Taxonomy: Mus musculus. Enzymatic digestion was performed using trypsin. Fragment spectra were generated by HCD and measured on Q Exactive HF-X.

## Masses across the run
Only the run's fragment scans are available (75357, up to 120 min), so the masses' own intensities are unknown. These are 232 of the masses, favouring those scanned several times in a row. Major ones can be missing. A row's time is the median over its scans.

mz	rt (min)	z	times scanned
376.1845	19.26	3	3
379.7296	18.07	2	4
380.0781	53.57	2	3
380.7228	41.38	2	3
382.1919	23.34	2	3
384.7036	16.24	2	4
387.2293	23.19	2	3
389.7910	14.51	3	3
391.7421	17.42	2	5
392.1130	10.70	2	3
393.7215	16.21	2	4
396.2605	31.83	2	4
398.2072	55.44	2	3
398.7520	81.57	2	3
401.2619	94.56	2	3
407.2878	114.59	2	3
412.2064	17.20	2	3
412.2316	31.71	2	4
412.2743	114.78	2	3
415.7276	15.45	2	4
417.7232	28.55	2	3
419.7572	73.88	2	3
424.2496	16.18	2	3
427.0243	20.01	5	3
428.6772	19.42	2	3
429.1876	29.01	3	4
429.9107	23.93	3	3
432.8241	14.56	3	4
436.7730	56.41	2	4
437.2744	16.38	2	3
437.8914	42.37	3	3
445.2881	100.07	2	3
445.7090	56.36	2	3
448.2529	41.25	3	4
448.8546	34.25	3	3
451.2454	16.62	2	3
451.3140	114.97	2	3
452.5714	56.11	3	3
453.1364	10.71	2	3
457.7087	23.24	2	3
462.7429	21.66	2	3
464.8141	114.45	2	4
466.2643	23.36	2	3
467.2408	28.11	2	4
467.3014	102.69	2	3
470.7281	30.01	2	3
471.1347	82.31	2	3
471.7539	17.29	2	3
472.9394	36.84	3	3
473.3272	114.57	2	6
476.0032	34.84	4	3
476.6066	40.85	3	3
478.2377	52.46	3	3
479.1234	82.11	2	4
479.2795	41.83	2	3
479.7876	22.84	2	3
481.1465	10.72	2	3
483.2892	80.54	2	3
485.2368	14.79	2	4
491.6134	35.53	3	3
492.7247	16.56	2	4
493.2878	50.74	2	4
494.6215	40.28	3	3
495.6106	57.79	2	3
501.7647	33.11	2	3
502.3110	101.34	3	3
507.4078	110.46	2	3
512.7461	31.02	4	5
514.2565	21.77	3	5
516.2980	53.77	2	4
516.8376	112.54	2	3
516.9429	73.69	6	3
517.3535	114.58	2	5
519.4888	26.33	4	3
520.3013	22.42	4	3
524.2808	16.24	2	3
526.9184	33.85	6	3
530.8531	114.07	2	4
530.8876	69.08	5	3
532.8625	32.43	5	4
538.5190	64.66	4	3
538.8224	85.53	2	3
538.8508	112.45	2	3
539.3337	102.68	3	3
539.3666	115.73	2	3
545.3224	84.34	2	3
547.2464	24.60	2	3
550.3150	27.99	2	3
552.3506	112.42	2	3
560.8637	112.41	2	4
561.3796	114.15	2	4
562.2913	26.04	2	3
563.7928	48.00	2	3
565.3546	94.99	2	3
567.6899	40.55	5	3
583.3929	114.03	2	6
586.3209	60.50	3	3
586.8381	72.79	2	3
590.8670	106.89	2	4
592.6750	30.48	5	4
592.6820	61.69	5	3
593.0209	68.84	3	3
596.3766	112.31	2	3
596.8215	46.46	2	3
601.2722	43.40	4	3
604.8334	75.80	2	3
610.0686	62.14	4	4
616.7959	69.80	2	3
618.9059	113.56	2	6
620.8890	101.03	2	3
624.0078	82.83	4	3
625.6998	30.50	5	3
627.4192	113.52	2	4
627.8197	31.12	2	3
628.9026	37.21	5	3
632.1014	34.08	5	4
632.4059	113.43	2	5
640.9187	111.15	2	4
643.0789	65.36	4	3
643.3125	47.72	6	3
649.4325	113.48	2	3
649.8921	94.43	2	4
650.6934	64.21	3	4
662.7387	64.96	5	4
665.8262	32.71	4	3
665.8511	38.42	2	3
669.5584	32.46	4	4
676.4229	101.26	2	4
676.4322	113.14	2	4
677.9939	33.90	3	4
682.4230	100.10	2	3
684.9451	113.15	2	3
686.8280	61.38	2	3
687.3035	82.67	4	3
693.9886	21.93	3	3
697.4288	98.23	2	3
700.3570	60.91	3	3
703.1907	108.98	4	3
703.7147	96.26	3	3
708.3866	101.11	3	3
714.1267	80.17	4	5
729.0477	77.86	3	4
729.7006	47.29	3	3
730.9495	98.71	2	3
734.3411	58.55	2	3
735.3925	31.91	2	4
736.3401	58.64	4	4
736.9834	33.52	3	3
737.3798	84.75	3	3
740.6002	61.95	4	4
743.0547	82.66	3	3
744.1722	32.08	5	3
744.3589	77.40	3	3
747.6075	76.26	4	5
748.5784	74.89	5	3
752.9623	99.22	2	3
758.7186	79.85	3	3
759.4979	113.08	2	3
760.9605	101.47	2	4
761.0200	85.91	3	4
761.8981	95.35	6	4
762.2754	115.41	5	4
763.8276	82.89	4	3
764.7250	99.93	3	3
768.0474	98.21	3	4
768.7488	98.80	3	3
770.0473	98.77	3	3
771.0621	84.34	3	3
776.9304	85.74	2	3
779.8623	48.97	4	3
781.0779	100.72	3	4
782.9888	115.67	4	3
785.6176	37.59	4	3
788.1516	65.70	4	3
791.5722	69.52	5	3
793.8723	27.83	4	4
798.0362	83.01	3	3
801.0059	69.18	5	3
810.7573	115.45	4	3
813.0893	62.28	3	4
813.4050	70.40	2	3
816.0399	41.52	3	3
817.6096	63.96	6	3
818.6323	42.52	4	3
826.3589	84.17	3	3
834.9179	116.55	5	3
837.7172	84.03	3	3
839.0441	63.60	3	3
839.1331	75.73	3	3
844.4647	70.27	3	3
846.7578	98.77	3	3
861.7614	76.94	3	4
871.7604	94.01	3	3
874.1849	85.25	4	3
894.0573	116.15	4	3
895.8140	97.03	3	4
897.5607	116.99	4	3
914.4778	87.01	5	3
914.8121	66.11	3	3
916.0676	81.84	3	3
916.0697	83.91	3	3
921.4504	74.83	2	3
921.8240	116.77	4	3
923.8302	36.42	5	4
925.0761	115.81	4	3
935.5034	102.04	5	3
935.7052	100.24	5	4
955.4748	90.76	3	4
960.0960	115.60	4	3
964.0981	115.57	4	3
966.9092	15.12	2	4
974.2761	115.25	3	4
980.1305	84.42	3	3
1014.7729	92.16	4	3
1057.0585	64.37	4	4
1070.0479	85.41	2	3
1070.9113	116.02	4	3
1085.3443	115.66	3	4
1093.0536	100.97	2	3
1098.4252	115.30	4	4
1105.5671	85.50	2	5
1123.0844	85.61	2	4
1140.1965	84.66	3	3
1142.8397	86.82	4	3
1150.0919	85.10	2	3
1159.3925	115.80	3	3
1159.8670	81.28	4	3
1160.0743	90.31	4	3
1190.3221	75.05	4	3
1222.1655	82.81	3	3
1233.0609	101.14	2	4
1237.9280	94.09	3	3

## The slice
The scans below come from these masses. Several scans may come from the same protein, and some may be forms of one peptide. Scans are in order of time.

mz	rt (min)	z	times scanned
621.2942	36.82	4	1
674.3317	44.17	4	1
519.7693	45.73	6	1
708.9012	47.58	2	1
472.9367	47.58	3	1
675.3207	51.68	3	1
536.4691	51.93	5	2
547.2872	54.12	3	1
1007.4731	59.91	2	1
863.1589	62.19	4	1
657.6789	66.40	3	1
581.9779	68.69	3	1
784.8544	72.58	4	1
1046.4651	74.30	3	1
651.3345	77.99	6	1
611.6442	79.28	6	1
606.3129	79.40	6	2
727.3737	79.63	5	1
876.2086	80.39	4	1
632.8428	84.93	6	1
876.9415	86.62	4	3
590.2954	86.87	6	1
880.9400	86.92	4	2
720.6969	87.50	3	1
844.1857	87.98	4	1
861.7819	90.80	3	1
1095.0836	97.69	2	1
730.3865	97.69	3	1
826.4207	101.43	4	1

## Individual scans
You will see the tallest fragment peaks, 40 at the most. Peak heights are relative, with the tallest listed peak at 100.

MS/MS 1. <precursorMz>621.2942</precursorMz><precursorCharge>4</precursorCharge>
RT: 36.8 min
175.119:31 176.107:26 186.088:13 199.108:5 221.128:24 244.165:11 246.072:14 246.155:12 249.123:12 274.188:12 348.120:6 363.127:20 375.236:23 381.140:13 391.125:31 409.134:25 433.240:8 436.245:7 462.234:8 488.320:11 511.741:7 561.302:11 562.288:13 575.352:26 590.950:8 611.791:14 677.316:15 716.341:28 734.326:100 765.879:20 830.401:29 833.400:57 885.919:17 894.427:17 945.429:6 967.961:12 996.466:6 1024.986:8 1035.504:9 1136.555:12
Fragment matches: 175.119 y1, 246.155 y2, 462.234 y4, 561.302 y5, 1035.504 y10, 1136.555 y11, 716.341 y14^2+, 765.879 y15^2+, 830.401 y16^2+, 894.427 y17^2+, 967.961 y18^2+, 1024.986 y19^2+, 249.123 b2, 885.919 y17-17^2+, 677.316 b6-18, 221.128 a2
Putative peptide: FTNANFQEVSAHTSSGKDVSEAR
Posterior probability: 99%
Other contenders: n/a

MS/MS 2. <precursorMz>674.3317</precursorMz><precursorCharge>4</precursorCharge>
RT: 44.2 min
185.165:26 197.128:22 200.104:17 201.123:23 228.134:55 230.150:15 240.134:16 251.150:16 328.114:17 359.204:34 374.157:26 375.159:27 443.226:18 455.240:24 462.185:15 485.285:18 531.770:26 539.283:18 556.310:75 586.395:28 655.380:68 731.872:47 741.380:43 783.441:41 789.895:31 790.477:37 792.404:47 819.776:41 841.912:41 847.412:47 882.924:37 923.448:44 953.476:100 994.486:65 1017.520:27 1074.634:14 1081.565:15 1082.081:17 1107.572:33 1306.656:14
Fragment matches: 455.240 y4, 792.404 y7, 923.448 y8, 994.486 y9, 1107.572 y10, 1306.656 y12, 789.895 y15^2+, 847.412 y16^2+, 882.924 y17^2+, 443.226 b4, 556.310 b5, 655.380 b6, 783.441 b7, 240.134 b2-18, 539.283 b5-17, 841.912 b16-18^2+, 230.150 a2, 200.104 internal-QA, 228.134 internal-VQ, 251.150 internal-HL
Putative peptide: KENALVQM(+15.99)ADGSQAQLAMSHLNGHK
Posterior probability: 99%
Other contenders: n/a

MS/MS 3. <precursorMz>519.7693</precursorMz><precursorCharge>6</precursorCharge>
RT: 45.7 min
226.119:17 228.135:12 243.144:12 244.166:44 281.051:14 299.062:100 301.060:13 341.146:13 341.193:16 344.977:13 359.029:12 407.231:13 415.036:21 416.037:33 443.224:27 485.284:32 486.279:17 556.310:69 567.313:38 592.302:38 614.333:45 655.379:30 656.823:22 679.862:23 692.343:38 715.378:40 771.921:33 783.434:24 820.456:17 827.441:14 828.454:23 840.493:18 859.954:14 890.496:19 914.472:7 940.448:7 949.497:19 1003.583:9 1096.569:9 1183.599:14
Compared with scan 2, the neutral mass is about 419.27 Da heavier. The peaks in common include scan 2's b4, b5, b6 and b7.
Fragment matches: 341.193 y3, 890.496 y8, 1003.583 y9, 614.333 y11^2+, 679.862 y12^2+, 715.378 y13^2+, 771.921 y14^2+, 443.224 b4, 556.310 b5, 655.379 b6, 783.434 b7, 914.472 b8, 827.441 y15-17^2+
Putative peptide: KENALVQMADGSQAQLAMSHLNGHKLHGK
Posterior probability: 90%
Other contenders: n/a
Further peaks fit a co-eluting peptide: ATAESFEDGLKYPK/3 at m/z 519.26, with 244.166 y2, 407.231 y3, 820.456 y7, 949.497 y8, 1096.569 y9, 1183.599 y10

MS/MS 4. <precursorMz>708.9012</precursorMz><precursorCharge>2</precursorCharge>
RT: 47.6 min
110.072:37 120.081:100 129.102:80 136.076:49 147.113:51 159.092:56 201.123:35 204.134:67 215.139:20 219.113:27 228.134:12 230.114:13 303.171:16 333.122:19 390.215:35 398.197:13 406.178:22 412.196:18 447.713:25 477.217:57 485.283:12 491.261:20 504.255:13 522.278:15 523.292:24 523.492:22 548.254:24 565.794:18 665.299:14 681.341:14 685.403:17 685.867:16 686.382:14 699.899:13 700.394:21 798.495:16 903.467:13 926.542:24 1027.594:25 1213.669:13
Fragment matches: 147.113 y1, 204.134 y2, 390.215 y3, 491.261 y4, 685.403 b6, 926.542 b8, 1027.594 b9, 1213.669 b10, 129.102 y1-18, 522.278 y9-17^2+, 699.899 prec-18^2+, 700.394 prec-17^2+, 159.092 immonium W
Putative peptide: RVTLNTLQTWGK
Posterior probability: 99%
Other contenders: n/a

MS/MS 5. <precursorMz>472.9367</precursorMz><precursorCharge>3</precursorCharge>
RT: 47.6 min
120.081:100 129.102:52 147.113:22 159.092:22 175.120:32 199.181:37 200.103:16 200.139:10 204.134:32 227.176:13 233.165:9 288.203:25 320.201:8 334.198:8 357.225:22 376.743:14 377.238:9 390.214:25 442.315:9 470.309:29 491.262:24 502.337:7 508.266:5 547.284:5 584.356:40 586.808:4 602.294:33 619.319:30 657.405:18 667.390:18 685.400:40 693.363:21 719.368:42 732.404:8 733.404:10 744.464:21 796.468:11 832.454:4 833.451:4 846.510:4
The same neutral mass as scan 4, at another charge and at about the same time. Shared peaks include scan 4's b6, y1, y2, y3 and y4.
Fragment matches: 147.113 y1, 204.134 y2, 390.214 y3, 491.262 y4, 619.319 y5, 732.404 y6, 833.451 y7, 357.225 b3, 470.309 b4, 584.356 b5, 685.400 b6, 129.102 y1-18, 602.294 y5-17, 120.081 b2-17^2+, 667.390 b6-18, 334.198 b6-18^2+, 442.315 a4, 657.405 a6, 159.092 immonium W
Putative peptide: RVTLNTLQTWGK
Posterior probability: 99%
Other contenders: n/a

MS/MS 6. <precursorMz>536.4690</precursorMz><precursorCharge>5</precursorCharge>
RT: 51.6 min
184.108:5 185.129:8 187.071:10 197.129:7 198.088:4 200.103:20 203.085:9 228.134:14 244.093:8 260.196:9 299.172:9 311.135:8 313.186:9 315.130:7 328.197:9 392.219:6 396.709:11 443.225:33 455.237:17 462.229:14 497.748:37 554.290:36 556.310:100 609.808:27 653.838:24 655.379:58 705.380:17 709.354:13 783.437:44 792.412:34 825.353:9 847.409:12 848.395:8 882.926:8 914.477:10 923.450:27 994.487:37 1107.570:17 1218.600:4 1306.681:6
Compared with scan 2, this peptide measures about 15.99 Da lighter. Recurring here: that scan's y4, y7, y8, y9, y10, y12, y16^2+ and y17^2+.
Fragment matches: 455.237 y4, 705.380 y6, 792.412 y7, 396.709 y7^2+, 923.450 y8, 462.229 y8^2+, 994.487 y9, 497.748 y9^2+, 1107.570 y10, 554.290 y10^2+, 1306.681 y12, 653.838 y12^2+, 847.409 y16^2+, 882.926 y17^2+, 443.225 b4, 556.310 b5, 655.379 b6, 783.437 b7, 392.219 b7^2+, 914.477 b8, 1218.600 y11-17, 609.808 y11-17^2+, 709.354 y13-17^2+, 185.129 internal-AL, 187.071 internal-AD, 200.103 internal-QA, 203.085 internal-MA, 228.134 internal-VQ, 244.093 internal-EN, 299.172 internal-NAL, 313.186 internal-AQL, 315.130 internal-ENA
Putative peptide: KENALVQMADGSQAQLAMSHLNGHK
Posterior probability: 99%
Other contenders: n/a

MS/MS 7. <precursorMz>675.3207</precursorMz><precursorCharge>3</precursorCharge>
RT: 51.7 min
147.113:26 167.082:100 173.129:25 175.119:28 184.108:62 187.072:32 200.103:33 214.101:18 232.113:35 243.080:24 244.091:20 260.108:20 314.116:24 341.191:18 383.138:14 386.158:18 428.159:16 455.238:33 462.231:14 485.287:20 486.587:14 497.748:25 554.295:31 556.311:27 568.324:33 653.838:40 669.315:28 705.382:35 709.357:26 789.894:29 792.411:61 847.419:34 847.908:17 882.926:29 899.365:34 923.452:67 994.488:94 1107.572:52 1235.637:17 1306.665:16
Against scan 6, this peptide measures about 654.37 Da lighter. Recurring here: that scan's y9, y9^2+, y10, y10^2+, y12, y12^2+, y16^2+ and y17^2+. Moved by the same mass: scan 6's b8 to 260.108 (b2 here).
Fragment matches: 147.113 y1, 341.191 y3, 455.238 y4, 568.324 y5, 705.382 y6, 792.411 y7, 923.452 y8, 462.231 y8^2+, 994.488 y9, 497.748 y9^2+, 1107.572 y10, 554.295 y10^2+, 1235.637 y11, 1306.665 y12, 653.838 y12^2+, 789.894 y15^2+, 847.419 y16^2+, 882.926 y17^2+, 260.108 b2, 709.357 y13-17^2+, 243.080 b2-17, 314.116 b3-17, 428.159 b4-18, 899.365 b9-18, 232.113 a2, 669.315 prec-18^3+, 187.072 internal-AD, 200.103 internal-QA, 244.091 internal-ADG
Putative peptide: QMADGSQAQLAMSHLNGHK
Posterior probability: 99%
Other contenders: n/a

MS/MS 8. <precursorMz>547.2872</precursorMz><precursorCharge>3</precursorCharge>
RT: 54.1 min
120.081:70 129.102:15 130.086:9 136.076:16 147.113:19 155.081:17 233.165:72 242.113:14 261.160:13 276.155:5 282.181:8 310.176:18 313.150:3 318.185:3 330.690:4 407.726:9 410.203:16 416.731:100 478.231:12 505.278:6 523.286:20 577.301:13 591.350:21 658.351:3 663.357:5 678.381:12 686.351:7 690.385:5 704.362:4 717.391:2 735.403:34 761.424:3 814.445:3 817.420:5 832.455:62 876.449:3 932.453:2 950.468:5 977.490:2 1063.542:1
Fragment matches: 147.113 y1, 276.155 y2, 478.231 y4, 577.301 y5, 690.385 y6, 761.424 y7, 876.449 y8, 977.490 y9, 663.357 b7, 950.468 b10, 129.102 y1-18, 130.086 y1-17, 932.453 b10-18
Putative peptide: GLGHQVATDALVAMEK
Posterior probability: 90%
Other contenders: n/a

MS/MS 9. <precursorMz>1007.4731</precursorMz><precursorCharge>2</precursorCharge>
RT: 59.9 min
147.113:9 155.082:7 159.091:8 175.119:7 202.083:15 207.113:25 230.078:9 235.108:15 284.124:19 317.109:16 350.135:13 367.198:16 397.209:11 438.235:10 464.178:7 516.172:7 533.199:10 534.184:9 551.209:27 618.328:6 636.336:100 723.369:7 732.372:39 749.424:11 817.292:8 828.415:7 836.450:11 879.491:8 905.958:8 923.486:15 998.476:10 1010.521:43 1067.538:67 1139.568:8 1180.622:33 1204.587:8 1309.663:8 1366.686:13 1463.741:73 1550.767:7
Fragment matches: 147.113 y1, 367.198 y3, 438.235 y4, 636.336 y6, 749.424 y7, 836.450 y8, 923.486 y9, 1010.521 y10, 1067.538 y11, 1180.622 y12, 1309.663 y13, 1366.686 y14, 1463.741 y15, 732.372 y15^2+, 1550.767 y16, 235.108 b2, 350.135 b3, 464.178 b4, 551.209 b5, 618.328 y6-18, 723.369 y15-18^2+, 533.199 b5-18, 534.184 b5-17, 207.113 a2, 998.476 prec-18^2+, 155.082 internal-PG, 202.083 internal-NS, 230.078 internal-DN, 284.124 internal-PGE, 317.109 internal-DNS, 397.209 internal-PGEL
Putative peptide: SFDNSPGELGSSSLPTAGYK
Posterior probability: 99%
Other contenders: n/a

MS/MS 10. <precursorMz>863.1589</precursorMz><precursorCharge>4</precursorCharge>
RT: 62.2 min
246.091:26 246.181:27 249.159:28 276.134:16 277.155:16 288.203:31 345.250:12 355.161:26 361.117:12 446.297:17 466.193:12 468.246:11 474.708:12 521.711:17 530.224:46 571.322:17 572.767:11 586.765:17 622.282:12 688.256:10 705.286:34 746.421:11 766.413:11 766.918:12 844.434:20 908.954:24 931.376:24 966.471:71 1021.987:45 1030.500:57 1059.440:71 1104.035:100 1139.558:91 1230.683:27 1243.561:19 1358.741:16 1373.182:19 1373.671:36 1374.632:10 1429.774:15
Fragment matches: 246.181 y2, 345.250 y3, 446.297 y4, 746.421 y6, 1230.683 y10, 1358.741 y11, 1429.774 y12, 844.434 y14^2+, 908.954 y15^2+, 966.471 y16^2+, 1030.500 y17^2+, 1104.035 y18^2+, 1139.558 y19^2+, 1373.182 y23^2+, 246.091 b2, 361.117 b3, 705.286 b6, 931.376 b8, 466.193 b8^2+, 1059.440 b9, 530.224 b9^2+, 586.765 b10^2+, 1243.561 b11, 622.282 b11^2+, 1021.987 y17-17^2+, 688.256 b6-17, 521.711 b9-17^2+, 276.134 internal-FQ, 355.161 internal-PEQ, 468.246 internal-PEQI
Putative peptide: MNDSKEPEQIAFQDEEEAQLNKENWTVVK
Posterior probability: 99%
Other contenders: n/a

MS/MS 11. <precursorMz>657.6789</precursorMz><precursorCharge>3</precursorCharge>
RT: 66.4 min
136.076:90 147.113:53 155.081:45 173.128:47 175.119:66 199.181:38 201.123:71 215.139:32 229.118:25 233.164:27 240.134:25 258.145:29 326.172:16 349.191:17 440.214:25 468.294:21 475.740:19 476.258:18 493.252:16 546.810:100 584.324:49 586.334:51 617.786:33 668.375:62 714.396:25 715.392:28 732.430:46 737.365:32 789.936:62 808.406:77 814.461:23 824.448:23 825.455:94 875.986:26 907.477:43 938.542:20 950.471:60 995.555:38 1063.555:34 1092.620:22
Fragment matches: 147.113 y1, 349.191 y3, 737.365 y6, 808.406 y7, 907.477 y8, 493.252 b5, 950.471 b10, 475.740 b10^2+, 1063.555 b11
Putative peptide: GLGHQVATDALVAMEKAMK at M+1
Posterior probability: 90%
Other contenders: n/a

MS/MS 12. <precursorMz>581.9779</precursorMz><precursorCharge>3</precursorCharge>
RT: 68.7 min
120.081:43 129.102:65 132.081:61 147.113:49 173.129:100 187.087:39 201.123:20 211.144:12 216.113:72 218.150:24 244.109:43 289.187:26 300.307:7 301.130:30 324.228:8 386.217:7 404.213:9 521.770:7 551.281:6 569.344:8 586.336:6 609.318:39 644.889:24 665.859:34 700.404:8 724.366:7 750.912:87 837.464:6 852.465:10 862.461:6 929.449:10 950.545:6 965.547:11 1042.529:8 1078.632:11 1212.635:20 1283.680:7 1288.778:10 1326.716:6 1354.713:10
Fragment matches: 147.113 y1, 218.150 y2, 289.187 y3, 404.213 y4, 551.281 y5, 609.318 y11^2+, 665.859 y12^2+, 750.912 y14^2+, 244.109 b2, 301.130 b3, 129.102 y1-18, 201.123 y2-17, 216.113 a2, 120.081 immonium F
Putative peptide: GWGLLGPRNELFDAAK
Posterior probability: 99%
Other contenders: n/a

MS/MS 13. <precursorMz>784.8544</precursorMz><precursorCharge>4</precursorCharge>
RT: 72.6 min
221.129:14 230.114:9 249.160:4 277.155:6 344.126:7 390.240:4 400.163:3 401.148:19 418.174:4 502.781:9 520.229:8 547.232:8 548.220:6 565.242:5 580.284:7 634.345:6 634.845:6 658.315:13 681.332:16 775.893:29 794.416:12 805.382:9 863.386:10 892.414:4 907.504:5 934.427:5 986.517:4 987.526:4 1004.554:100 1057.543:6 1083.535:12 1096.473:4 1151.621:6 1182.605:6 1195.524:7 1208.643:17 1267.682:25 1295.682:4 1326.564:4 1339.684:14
Fragment matches: 520.229 y5, 863.386 y9, 934.427 y10, 1326.564 y14, 658.315 b6, 805.382 b7, 892.414 b8, 1096.473 b10, 1195.524 b11
Putative peptide: RGSDELFSTCVSNGPFIMSSSASAANGNDSK
Posterior probability: 90%
Other contenders: n/a

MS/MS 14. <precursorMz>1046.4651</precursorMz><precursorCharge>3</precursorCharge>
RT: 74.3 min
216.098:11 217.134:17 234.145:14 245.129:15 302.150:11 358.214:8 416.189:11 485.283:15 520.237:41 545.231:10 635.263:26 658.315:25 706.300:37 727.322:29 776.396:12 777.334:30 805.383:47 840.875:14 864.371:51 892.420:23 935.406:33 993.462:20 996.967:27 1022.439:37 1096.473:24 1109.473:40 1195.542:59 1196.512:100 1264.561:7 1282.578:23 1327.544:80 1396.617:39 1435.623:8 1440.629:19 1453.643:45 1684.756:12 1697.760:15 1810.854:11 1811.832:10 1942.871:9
Relative to scan 13, the neutral mass is about 0.98 Da heavier. Shared peaks include scan 13's b6, b7, b8, b10, b11 and y5. Moved by the same mass: that scan's y9 to 864.371, y10 to 935.406, y14 to 1327.544.
Fragment matches: 234.145 y2, 520.237 y5, 635.263 y6, 706.300 y7, 777.334 y8, 864.371 y9, 935.406 y10, 1022.439 y11, 1109.473 y12, 1196.512 y13, 1327.544 y14, 1440.629 y15, 1684.756 y17, 416.189 b4, 545.231 b5, 658.315 b6, 805.383 b7, 892.420 b8, 993.462 b9, 1096.473 b10, 1195.542 b11, 1282.578 b12, 1396.617 b13, 1453.643 b14, 727.322 b14^2+, 1697.760 b16, 1810.854 b17, 1264.561 b12-18, 1435.623 b14-18, 840.875 b16-17^2+, 217.134 internal-PF-28, 245.129 internal-PF, 302.150 internal-GPF, 358.214 internal-PFI
Putative peptide: RGSDELFSTCVSNGPFIMSSSASAAN(+0.98)GNDSK
Posterior probability: 99%
Other contenders: n/a

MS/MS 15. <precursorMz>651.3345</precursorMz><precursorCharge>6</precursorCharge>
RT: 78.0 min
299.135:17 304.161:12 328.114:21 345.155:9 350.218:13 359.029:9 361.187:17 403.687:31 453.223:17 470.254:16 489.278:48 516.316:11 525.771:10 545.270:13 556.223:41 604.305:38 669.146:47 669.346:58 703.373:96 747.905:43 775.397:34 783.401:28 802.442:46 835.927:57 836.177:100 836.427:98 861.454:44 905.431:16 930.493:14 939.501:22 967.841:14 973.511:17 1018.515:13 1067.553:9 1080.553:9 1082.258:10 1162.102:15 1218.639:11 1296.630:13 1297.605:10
Fragment matches: 304.161 y2, 489.278 y4, 604.305 y5, 703.373 y6, 802.442 y7, 939.501 y8, 470.254 y8^2+, 1067.553 y9, 747.905 y13^2+, 973.511 y17^2+, 1080.553 y19^2+, 1162.102 y20^2+, 1218.639 y21^2+, 361.187 b3, 525.771 y9-17^2+, 545.270 b5-18, 328.114 internal-PDD, 350.218 internal-LHV, 556.223 internal-PDDLD
Putative peptide: VFNTTPDDLDLHVIYDVSHNIAKVEQHVVDGKER
Posterior probability: 90%
Other contenders: n/a

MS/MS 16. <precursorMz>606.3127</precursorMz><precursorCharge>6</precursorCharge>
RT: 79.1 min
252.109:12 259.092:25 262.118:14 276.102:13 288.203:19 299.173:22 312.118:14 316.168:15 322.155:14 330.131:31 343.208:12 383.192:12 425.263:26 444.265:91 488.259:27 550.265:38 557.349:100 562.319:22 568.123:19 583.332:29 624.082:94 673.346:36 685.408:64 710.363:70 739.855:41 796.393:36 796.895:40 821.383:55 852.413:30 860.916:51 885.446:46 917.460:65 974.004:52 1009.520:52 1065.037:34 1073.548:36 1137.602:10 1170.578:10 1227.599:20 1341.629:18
Fragment matches: 288.203 y2, 425.263 y3, 562.319 y4, 488.259 y8^2+, 1227.599 y10, 1341.629 y11, 739.855 y12^2+, 796.393 y13^2+, 860.916 y14^2+, 917.460 y15^2+, 974.004 y16^2+, 1009.520 y17^2+, 673.346 y17^3+, 1073.548 y18^2+, 444.265 b4, 557.349 b5, 685.408 b6, 343.208 b6^2+, 852.413 y14-17^2+, 1065.037 y18-17^2+, 1137.602 b21-18^2+, 252.109 internal-HN, 259.092 internal-EE, 276.102 internal-MGS, 299.173 internal-AVQ, 312.118 internal-EEA-18, 316.168 internal-MAL, 330.131 internal-EEA, 796.895 y13^2+ isotope
Putative peptide: KMALIQMGSVEEAVQALIELHNHDLGENHHLR
Posterior probability: 99%
Other contenders: n/a

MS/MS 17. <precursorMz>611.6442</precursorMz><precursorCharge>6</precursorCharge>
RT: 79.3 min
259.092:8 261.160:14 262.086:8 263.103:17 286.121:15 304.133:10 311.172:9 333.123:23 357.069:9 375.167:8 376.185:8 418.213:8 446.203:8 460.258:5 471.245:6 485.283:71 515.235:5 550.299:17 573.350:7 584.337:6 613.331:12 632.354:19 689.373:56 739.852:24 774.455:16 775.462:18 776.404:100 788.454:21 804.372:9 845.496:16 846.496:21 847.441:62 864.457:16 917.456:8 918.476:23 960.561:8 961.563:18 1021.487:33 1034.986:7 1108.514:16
Fragment matches: 739.852 y12^2+, 917.456 y15^2+, 460.258 b4, 573.350 b5
Putative peptide: KM(+15.99)ALIQM(+15.99)GSVEEAVQALIELHNHDLGENHHLR
Posterior probability: 60%
Other contenders: n/a

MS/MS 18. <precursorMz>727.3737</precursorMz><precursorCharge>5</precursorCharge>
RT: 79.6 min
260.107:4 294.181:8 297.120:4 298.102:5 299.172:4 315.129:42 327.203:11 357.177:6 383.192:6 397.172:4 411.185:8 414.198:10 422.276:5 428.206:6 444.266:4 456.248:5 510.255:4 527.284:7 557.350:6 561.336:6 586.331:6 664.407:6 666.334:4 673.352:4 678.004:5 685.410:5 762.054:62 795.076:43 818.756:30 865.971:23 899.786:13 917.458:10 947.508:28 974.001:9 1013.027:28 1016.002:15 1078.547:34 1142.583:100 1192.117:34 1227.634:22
Same neutral mass as scan 16, in a different charge state. Shared peaks include scan 16's b4, b5, b6, y15^2+, y16^2+ and y17^3+.
Fragment matches: 917.458 y15^2+, 974.001 y16^2+, 673.352 y17^3+, 444.266 b4, 557.350 b5, 685.410 b6, 1013.027 b19-17^2+
Putative peptide: KMALIQMGSVEEAVQALIELHNHDLGENHHLR
Posterior probability: 60%
Other contenders: n/a
Further peaks fit a co-eluting peptide: VLNEAVGAMMYHTITLTREDLEKFK/4 at m/z 728.13, with 294.181 y2, 327.203 b3, 422.276 y3, 456.248 b4, 527.284 b5, 664.407 y5

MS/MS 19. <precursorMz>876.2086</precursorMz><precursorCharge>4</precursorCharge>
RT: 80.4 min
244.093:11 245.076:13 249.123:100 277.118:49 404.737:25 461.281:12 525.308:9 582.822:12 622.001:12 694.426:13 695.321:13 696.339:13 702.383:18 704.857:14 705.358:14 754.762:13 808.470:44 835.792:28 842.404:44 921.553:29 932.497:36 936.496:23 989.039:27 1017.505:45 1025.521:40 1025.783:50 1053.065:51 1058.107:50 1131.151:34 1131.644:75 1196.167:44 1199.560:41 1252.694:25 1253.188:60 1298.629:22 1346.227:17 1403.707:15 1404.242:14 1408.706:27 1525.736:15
Fragment matches: 842.404 y7, 1199.560 y10, 1298.629 y11, 1525.736 y13, 932.497 b18^2+, 622.001 b18^3+, 989.039 b19^2+, 1053.065 b20^2+, 702.383 b20^3+, 1404.242 b26^2+, 936.496 b26^3+
Putative peptide: KRGLPQLGTLGAGNHYAEIQVVDEIFNEYAAK
Posterior probability: 60%
Other contenders: n/a

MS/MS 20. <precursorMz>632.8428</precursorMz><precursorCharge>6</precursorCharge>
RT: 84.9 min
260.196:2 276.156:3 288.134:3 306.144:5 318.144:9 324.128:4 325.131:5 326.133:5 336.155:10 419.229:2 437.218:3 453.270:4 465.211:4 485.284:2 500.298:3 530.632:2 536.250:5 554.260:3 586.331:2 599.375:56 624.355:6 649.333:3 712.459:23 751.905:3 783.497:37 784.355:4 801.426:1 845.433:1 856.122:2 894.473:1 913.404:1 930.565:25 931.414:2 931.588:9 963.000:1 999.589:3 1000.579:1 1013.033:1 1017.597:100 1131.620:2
Fragment matches: 260.196 y2, 894.473 y15^2+, 963.000 y16^2+, 856.122 y22^3+
Putative peptide: IVLATNIAETSITVNDIVHVVDSGLHKEERYDLK
Posterior probability: 60%
Other contenders: n/a
Further peaks fit a co-eluting peptide: TFSFAIPLIEK/2 at m/z 633.36, with 276.156 y2, 336.155 b3, 554.260 b5, 599.375 y5, 712.459 y6, 783.497 y7, 930.565 y8, 1017.597 y9

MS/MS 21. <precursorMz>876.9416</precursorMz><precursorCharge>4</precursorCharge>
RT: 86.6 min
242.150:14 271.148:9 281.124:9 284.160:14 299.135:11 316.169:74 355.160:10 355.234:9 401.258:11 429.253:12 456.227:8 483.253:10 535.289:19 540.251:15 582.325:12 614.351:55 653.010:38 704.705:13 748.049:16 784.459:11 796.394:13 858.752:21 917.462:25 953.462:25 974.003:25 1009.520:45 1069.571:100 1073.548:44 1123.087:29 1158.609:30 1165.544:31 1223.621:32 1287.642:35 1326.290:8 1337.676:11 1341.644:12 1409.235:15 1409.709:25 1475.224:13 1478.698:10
Against scan 16, the neutral mass is about 128.10 Da lighter. Shared peaks include that scan's y11, y13^2+, y15^2+, y16^2+, y17^2+ and y18^2+. Moved by the same mass: that scan's b4 to 316.169 (b3 here), b5 to 429.253 (b4 here).
Fragment matches: 1341.644 y11, 1478.698 y12, 796.394 y13^2+, 917.462 y15^2+, 974.003 y16^2+, 1009.520 y17^2+, 1073.548 y18^2+, 1123.087 y19^2+, 1158.609 y20^2+, 1287.642 y22^2+, 316.169 b3, 429.253 b4, 401.258 a4, 242.150 internal-IQ, 355.234 internal-LIQ
Putative peptide: MALIQMGSVEEAVQALIELHNHDLGENHHLR
Posterior probability: 90%
Other contenders: n/a

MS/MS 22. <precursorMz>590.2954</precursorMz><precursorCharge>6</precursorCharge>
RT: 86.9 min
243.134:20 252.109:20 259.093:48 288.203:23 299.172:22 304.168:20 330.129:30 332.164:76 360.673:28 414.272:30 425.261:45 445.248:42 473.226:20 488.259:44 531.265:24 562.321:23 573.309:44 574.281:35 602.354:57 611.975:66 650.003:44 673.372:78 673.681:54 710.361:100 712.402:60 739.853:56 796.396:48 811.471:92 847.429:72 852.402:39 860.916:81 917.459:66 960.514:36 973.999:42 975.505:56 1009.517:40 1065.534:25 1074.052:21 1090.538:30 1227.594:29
Relative to scan 21, the neutral mass is about 31.99 Da heavier. Recurring here: that scan's y13^2+, y15^2+, y16^2+ and y17^2+.
Fragment matches: 288.203 y2, 425.261 y3, 562.321 y4, 975.505 y8, 488.259 y8^2+, 1090.538 y9, 1227.594 y10, 739.853 y12^2+, 796.396 y13^2+, 531.265 y13^3+, 860.916 y14^2+, 574.281 y14^3+, 917.459 y15^2+, 611.975 y15^3+, 973.999 y16^2+, 1009.517 y17^2+, 332.164 b3, 445.248 b4, 573.309 b5, 852.402 y14-17^2+, 304.168 a3, 243.134 internal-IE, 252.109 internal-HN, 259.093 internal-EE, 299.172 internal-AVQ, 330.129 internal-EEA
Putative peptide: M(+15.99)ALIQM(+15.99)GSVEEAVQALIELHNHDLGENHHLR
Posterior probability: 99%
Other contenders: n/a
Further peaks fit a co-eluting peptide: LPPLQYVLCAATSPAVK/3 at m/z 591.00, with 414.272 y4, 602.354 y6, 712.402 b6, 811.471 b7, 847.429 y9, 960.514 y10

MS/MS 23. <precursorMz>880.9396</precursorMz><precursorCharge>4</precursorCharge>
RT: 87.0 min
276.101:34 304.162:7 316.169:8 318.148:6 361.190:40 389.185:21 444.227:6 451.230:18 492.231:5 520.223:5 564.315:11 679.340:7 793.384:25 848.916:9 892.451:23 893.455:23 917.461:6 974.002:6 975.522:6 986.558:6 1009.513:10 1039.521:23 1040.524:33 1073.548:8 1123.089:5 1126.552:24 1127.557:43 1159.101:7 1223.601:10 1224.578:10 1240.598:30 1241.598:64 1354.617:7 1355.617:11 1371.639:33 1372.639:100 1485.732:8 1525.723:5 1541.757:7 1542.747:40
Against scan 22, this peptide measures about 16.00 Da lighter. The peaks in common include that scan's y8, y15^2+, y16^2+ and y17^2+. Shifted by that mass: scan 22's b3 to 316.169.
Fragment matches: 975.522 y8, 917.461 y15^2+, 974.002 y16^2+, 1009.513 y17^2+, 1073.548 y18^2+, 1123.089 y19^2+, 316.169 b3
Putative peptide: MALIQM(+15.99)GSVEEAVQALIELHNHDLGENHHLR
Posterior probability: 60%
Other contenders: n/a

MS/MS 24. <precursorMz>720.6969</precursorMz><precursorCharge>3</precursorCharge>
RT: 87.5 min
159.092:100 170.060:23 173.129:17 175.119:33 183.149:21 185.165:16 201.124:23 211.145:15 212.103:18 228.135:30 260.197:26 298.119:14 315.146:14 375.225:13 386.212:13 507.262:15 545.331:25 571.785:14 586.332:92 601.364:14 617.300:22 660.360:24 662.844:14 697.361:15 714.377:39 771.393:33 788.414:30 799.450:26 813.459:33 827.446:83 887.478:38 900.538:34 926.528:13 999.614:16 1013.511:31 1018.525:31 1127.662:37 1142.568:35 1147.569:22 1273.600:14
Fragment matches: 260.197 y2, 375.225 y3, 545.331 y5, 660.360 y6, 788.414 y7, 887.478 y8, 1018.525 y9, 1147.569 y10, 617.300 b5, 827.446 b7, 1013.511 b8, 507.262 b8^2+, 1142.568 b9, 571.785 b9^2+, 1273.600 b10, 771.393 y7-17, 799.450 a7, 183.149 internal-PL-28, 211.145 internal-PL, 228.135 internal-VQ, 159.092 immonium W
Putative peptide: LREMSPLWEMVQDGIDLK
Posterior probability: 99%
Other contenders: n/a

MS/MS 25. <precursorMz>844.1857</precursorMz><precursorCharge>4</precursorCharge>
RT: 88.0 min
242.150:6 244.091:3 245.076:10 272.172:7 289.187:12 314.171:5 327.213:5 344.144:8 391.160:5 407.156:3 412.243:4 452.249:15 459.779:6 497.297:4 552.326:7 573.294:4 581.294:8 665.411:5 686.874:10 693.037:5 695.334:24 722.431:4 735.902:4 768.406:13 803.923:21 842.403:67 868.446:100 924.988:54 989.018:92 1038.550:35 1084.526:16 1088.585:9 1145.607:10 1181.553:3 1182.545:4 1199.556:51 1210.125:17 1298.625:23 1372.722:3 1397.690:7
Fragment matches: 289.187 y3, 452.249 y4, 581.294 y5, 695.334 y6, 842.403 y7, 1084.526 y9, 1199.556 y10, 1298.625 y11, 1397.690 y12, 327.213 b3, 552.326 b5, 665.411 b6, 722.431 b7, 412.243 b8^2+, 497.297 b10^2+, 686.874 b14^2+, 768.406 b15^2+, 803.923 b16^2+, 868.446 b17^2+, 924.988 b18^2+, 989.018 b19^2+, 1038.550 b20^2+, 1145.607 b22^2+, 1210.125 b23^2+, 1181.553 y10-18, 459.779 b9-18^2+, 242.150 internal-QL, 244.091 internal-NE, 245.076 internal-DE, 314.171 internal-AEI, 344.144 internal-VDE, 391.160 internal-FNE, 407.156 internal-NEY
Putative peptide: RGLPQLGTLGAGNHYAEIQVVDEIFNEYAAK
Posterior probability: 99%
Other contenders: n/a

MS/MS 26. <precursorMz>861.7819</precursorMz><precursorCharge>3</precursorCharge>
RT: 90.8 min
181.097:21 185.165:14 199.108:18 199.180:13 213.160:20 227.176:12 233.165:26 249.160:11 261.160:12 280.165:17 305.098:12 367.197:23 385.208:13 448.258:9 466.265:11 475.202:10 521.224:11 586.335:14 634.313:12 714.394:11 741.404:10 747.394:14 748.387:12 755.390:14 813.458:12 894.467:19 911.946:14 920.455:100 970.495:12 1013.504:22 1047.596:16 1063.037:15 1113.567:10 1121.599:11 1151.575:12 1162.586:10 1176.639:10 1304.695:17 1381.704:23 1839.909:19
Fragment matches: 1151.575 y9, 1839.909 y15, 920.455 y15^2+, 1013.504 y17^2+, 1063.037 y18^2+, 1113.567 y19^2+, 261.160 b2, 911.946 y15-17^2+, 233.165 a2, 385.208 internal-PTVS
Putative peptide: LFPTVSVPSNLNYSEWLRGFEK
Posterior probability: 90%
Other contenders: n/a
Further peaks fit a co-eluting peptide: ILNPYNLFLSGDSLR/2 at m/z 861.47, with 227.176 b2, 634.313 y6, 747.394 y7, 894.467 y8, 1121.599 y10, 1381.704 y12

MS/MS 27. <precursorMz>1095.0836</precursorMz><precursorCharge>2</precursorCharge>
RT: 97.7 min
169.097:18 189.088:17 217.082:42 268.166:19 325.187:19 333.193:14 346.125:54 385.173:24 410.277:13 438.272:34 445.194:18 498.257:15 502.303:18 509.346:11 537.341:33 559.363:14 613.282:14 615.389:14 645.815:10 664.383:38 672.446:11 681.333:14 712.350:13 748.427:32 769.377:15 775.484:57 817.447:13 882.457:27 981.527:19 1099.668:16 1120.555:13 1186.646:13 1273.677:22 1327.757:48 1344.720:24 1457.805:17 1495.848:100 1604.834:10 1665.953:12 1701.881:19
Fragment matches: 333.193 y2, 559.363 y4, 672.446 y5, 1186.646 y11, 1273.677 y12, 1344.720 y13, 1457.805 y14
Putative peptide: FSPTGEILASGGDDAVILLWK
Posterior probability: 90%
Other contenders: n/a

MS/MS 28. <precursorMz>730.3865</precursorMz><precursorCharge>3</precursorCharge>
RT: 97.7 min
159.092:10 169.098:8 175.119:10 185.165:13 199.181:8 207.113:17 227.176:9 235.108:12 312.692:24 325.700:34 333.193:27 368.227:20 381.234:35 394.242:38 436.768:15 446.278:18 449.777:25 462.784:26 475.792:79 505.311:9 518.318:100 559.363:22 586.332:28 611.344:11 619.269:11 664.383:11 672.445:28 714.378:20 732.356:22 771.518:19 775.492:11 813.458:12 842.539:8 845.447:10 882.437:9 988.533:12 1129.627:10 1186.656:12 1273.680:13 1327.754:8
The same neutral mass as scan 27, at another charge and at about the same time. Shared peaks include that scan's y2, y4, y5, y11 and y12.
Fragment matches: 333.193 y2, 446.278 y3, 559.363 y4, 672.445 y5, 771.518 y6, 842.539 y7, 1129.627 y10, 1186.656 y11, 1273.680 y12, 235.108 b2, 619.269 b6, 732.356 b7, 845.447 b8, 207.113 a2, 611.344 internal-PTGEIL, 159.092 immonium W
Putative peptide: FSPTGEILASGGDDAVILLWK
Posterior probability: 99%
Other contenders: n/a

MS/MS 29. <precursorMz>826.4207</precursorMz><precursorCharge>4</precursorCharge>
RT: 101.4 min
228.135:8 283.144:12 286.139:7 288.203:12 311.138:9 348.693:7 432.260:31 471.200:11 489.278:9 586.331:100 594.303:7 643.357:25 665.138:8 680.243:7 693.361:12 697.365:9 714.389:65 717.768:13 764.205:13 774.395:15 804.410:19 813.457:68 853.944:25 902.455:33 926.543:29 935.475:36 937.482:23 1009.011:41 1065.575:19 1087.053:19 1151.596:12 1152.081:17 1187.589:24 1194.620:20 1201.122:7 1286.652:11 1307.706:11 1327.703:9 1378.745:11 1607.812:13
Fragment matches: 288.203 y2, 693.361 y5, 937.482 y7, 1065.575 y8, 1194.620 y9, 1307.706 y10, 1378.745 y11, 1607.812 y13, 804.410 y13^2+, 853.944 y14^2+, 935.475 y15^2+, 1009.011 y16^2+, 1087.053 y18^2+, 432.260 b4, 643.357 b6, 774.395 b7, 902.455 b8, 1187.589 b11, 594.303 b11^2+, 1286.652 b12, 228.135 internal-QV, 283.144 internal-FY-28, 286.139 internal-VEG, 311.138 internal-FY, 471.200 internal-PNMQ
Putative peptide: KGFVPNMQVEGVFYVNDALEKLMFEELR
Posterior probability: 99%
Other contenders: n/a

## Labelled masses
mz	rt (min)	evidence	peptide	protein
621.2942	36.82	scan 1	FTNANFQEVSAHTSSGKDVSEAR	Mllt10
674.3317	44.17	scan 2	KENALVQM(+15.99)ADGSQAQLAMSHLNGHK	Ptbp1
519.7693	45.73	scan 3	KENALVQMADGSQAQLAMSHLNGHKLHGK	Ptbp1
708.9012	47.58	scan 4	RVTLNTLQTWGK	Chaf1b
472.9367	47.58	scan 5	RVTLNTLQTWGK	Chaf1b
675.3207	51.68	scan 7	QMADGSQAQLAMSHLNGHK	Ptbp1
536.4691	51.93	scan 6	KENALVQMADGSQAQLAMSHLNGHK	Ptbp1
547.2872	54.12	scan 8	GLGHQVATDALVAMEK	Rtcb
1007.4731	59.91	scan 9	SFDNSPGELGSSSLPTAGYK	Mllt10
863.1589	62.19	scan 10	MNDSKEPEQIAFQDEEEAQLNKENWTVVK	Chaf1b
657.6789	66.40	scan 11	GLGHQVATDALVAMEKAMK at M+1	Rtcb
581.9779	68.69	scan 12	GWGLLGPRNELFDAAK	Dhx30
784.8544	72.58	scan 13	RGSDELFSTCVSNGPFIMSSSASAANGNDSK	Ptbp1
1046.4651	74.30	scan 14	RGSDELFSTCVSNGPFIMSSSASAAN(+0.98)GNDSK	Ptbp1
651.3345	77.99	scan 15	VFNTTPDDLDLHVIYDVSHNIAKVEQHVVDGKER	Rtcb
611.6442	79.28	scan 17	KM(+15.99)ALIQM(+15.99)GSVEEAVQALIELHNHDLGENHHLR (uncertain)	Ptbp1, if the peptide is right
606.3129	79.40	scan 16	KMALIQMGSVEEAVQALIELHNHDLGENHHLR	Ptbp1
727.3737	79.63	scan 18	KMALIQMGSVEEAVQALIELHNHDLGENHHLR (uncertain)	Ptbp1, if the peptide is right
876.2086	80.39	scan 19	KRGLPQLGTLGAGNHYAEIQVVDEIFNEYAAK (uncertain)	Rtcb, if the peptide is right
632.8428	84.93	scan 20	IVLATNIAETSITVNDIVHVVDSGLHKEERYDLK (uncertain)	Dhx30, if the peptide is right
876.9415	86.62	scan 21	MALIQMGSVEEAVQALIELHNHDLGENHHLR	Ptbp1
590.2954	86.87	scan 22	M(+15.99)ALIQM(+15.99)GSVEEAVQALIELHNHDLGENHHLR	Ptbp1
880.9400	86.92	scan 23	MALIQM(+15.99)GSVEEAVQALIELHNHDLGENHHLR (uncertain)	Ptbp1, if the peptide is right
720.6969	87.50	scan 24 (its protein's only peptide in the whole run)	LREMSPLWEMVQDGIDLK	Nfs1 (rests on one peptide)
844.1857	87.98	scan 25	RGLPQLGTLGAGNHYAEIQVVDEIFNEYAAK	Rtcb
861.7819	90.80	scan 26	LFPTVSVPSNLNYSEWLRGFEK	Ktn1
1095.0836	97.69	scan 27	FSPTGEILASGGDDAVILLWK	Chaf1b
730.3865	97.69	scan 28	FSPTGEILASGGDDAVILLWK	Chaf1b
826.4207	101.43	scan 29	KGFVPNMQVEGVFYVNDALEKLMFEELR	Rtcb

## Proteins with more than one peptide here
- Scans 1 and 9: 2 peptides of Protein AF-10 (Mllt10, O54826). These scans cover residues 289-311 and 432-451 of its 1068 residues.
- Scans 2, 3, 6, 7, 13, 14, 16, 21 and 22: 6 peptides of Polypyrimidine tract-binding protein 1 (Ptbp1, P17225). These scans cover residues 14-44, 398-426 and 516-547 of its 555 residues. Scans 17, 18 and 23 may belong here too.
- Scans 4, 5, 10, 27 and 28: 3 peptides of Chromatin assembly factor 1 subunit B (Chaf1b, Q9D0N7). These scans cover residues 74-123 and 490-501 of its 572 residues.
- Scans 8, 11, 15, 25 and 29: 5 peptides of RNA-splicing ligase RtcB homolog (Rtcb, Q99LF4). These scans cover residues 24-51, 214-244, 264-282 and 335-368 of its 505 residues. Scan 19 may belong here too.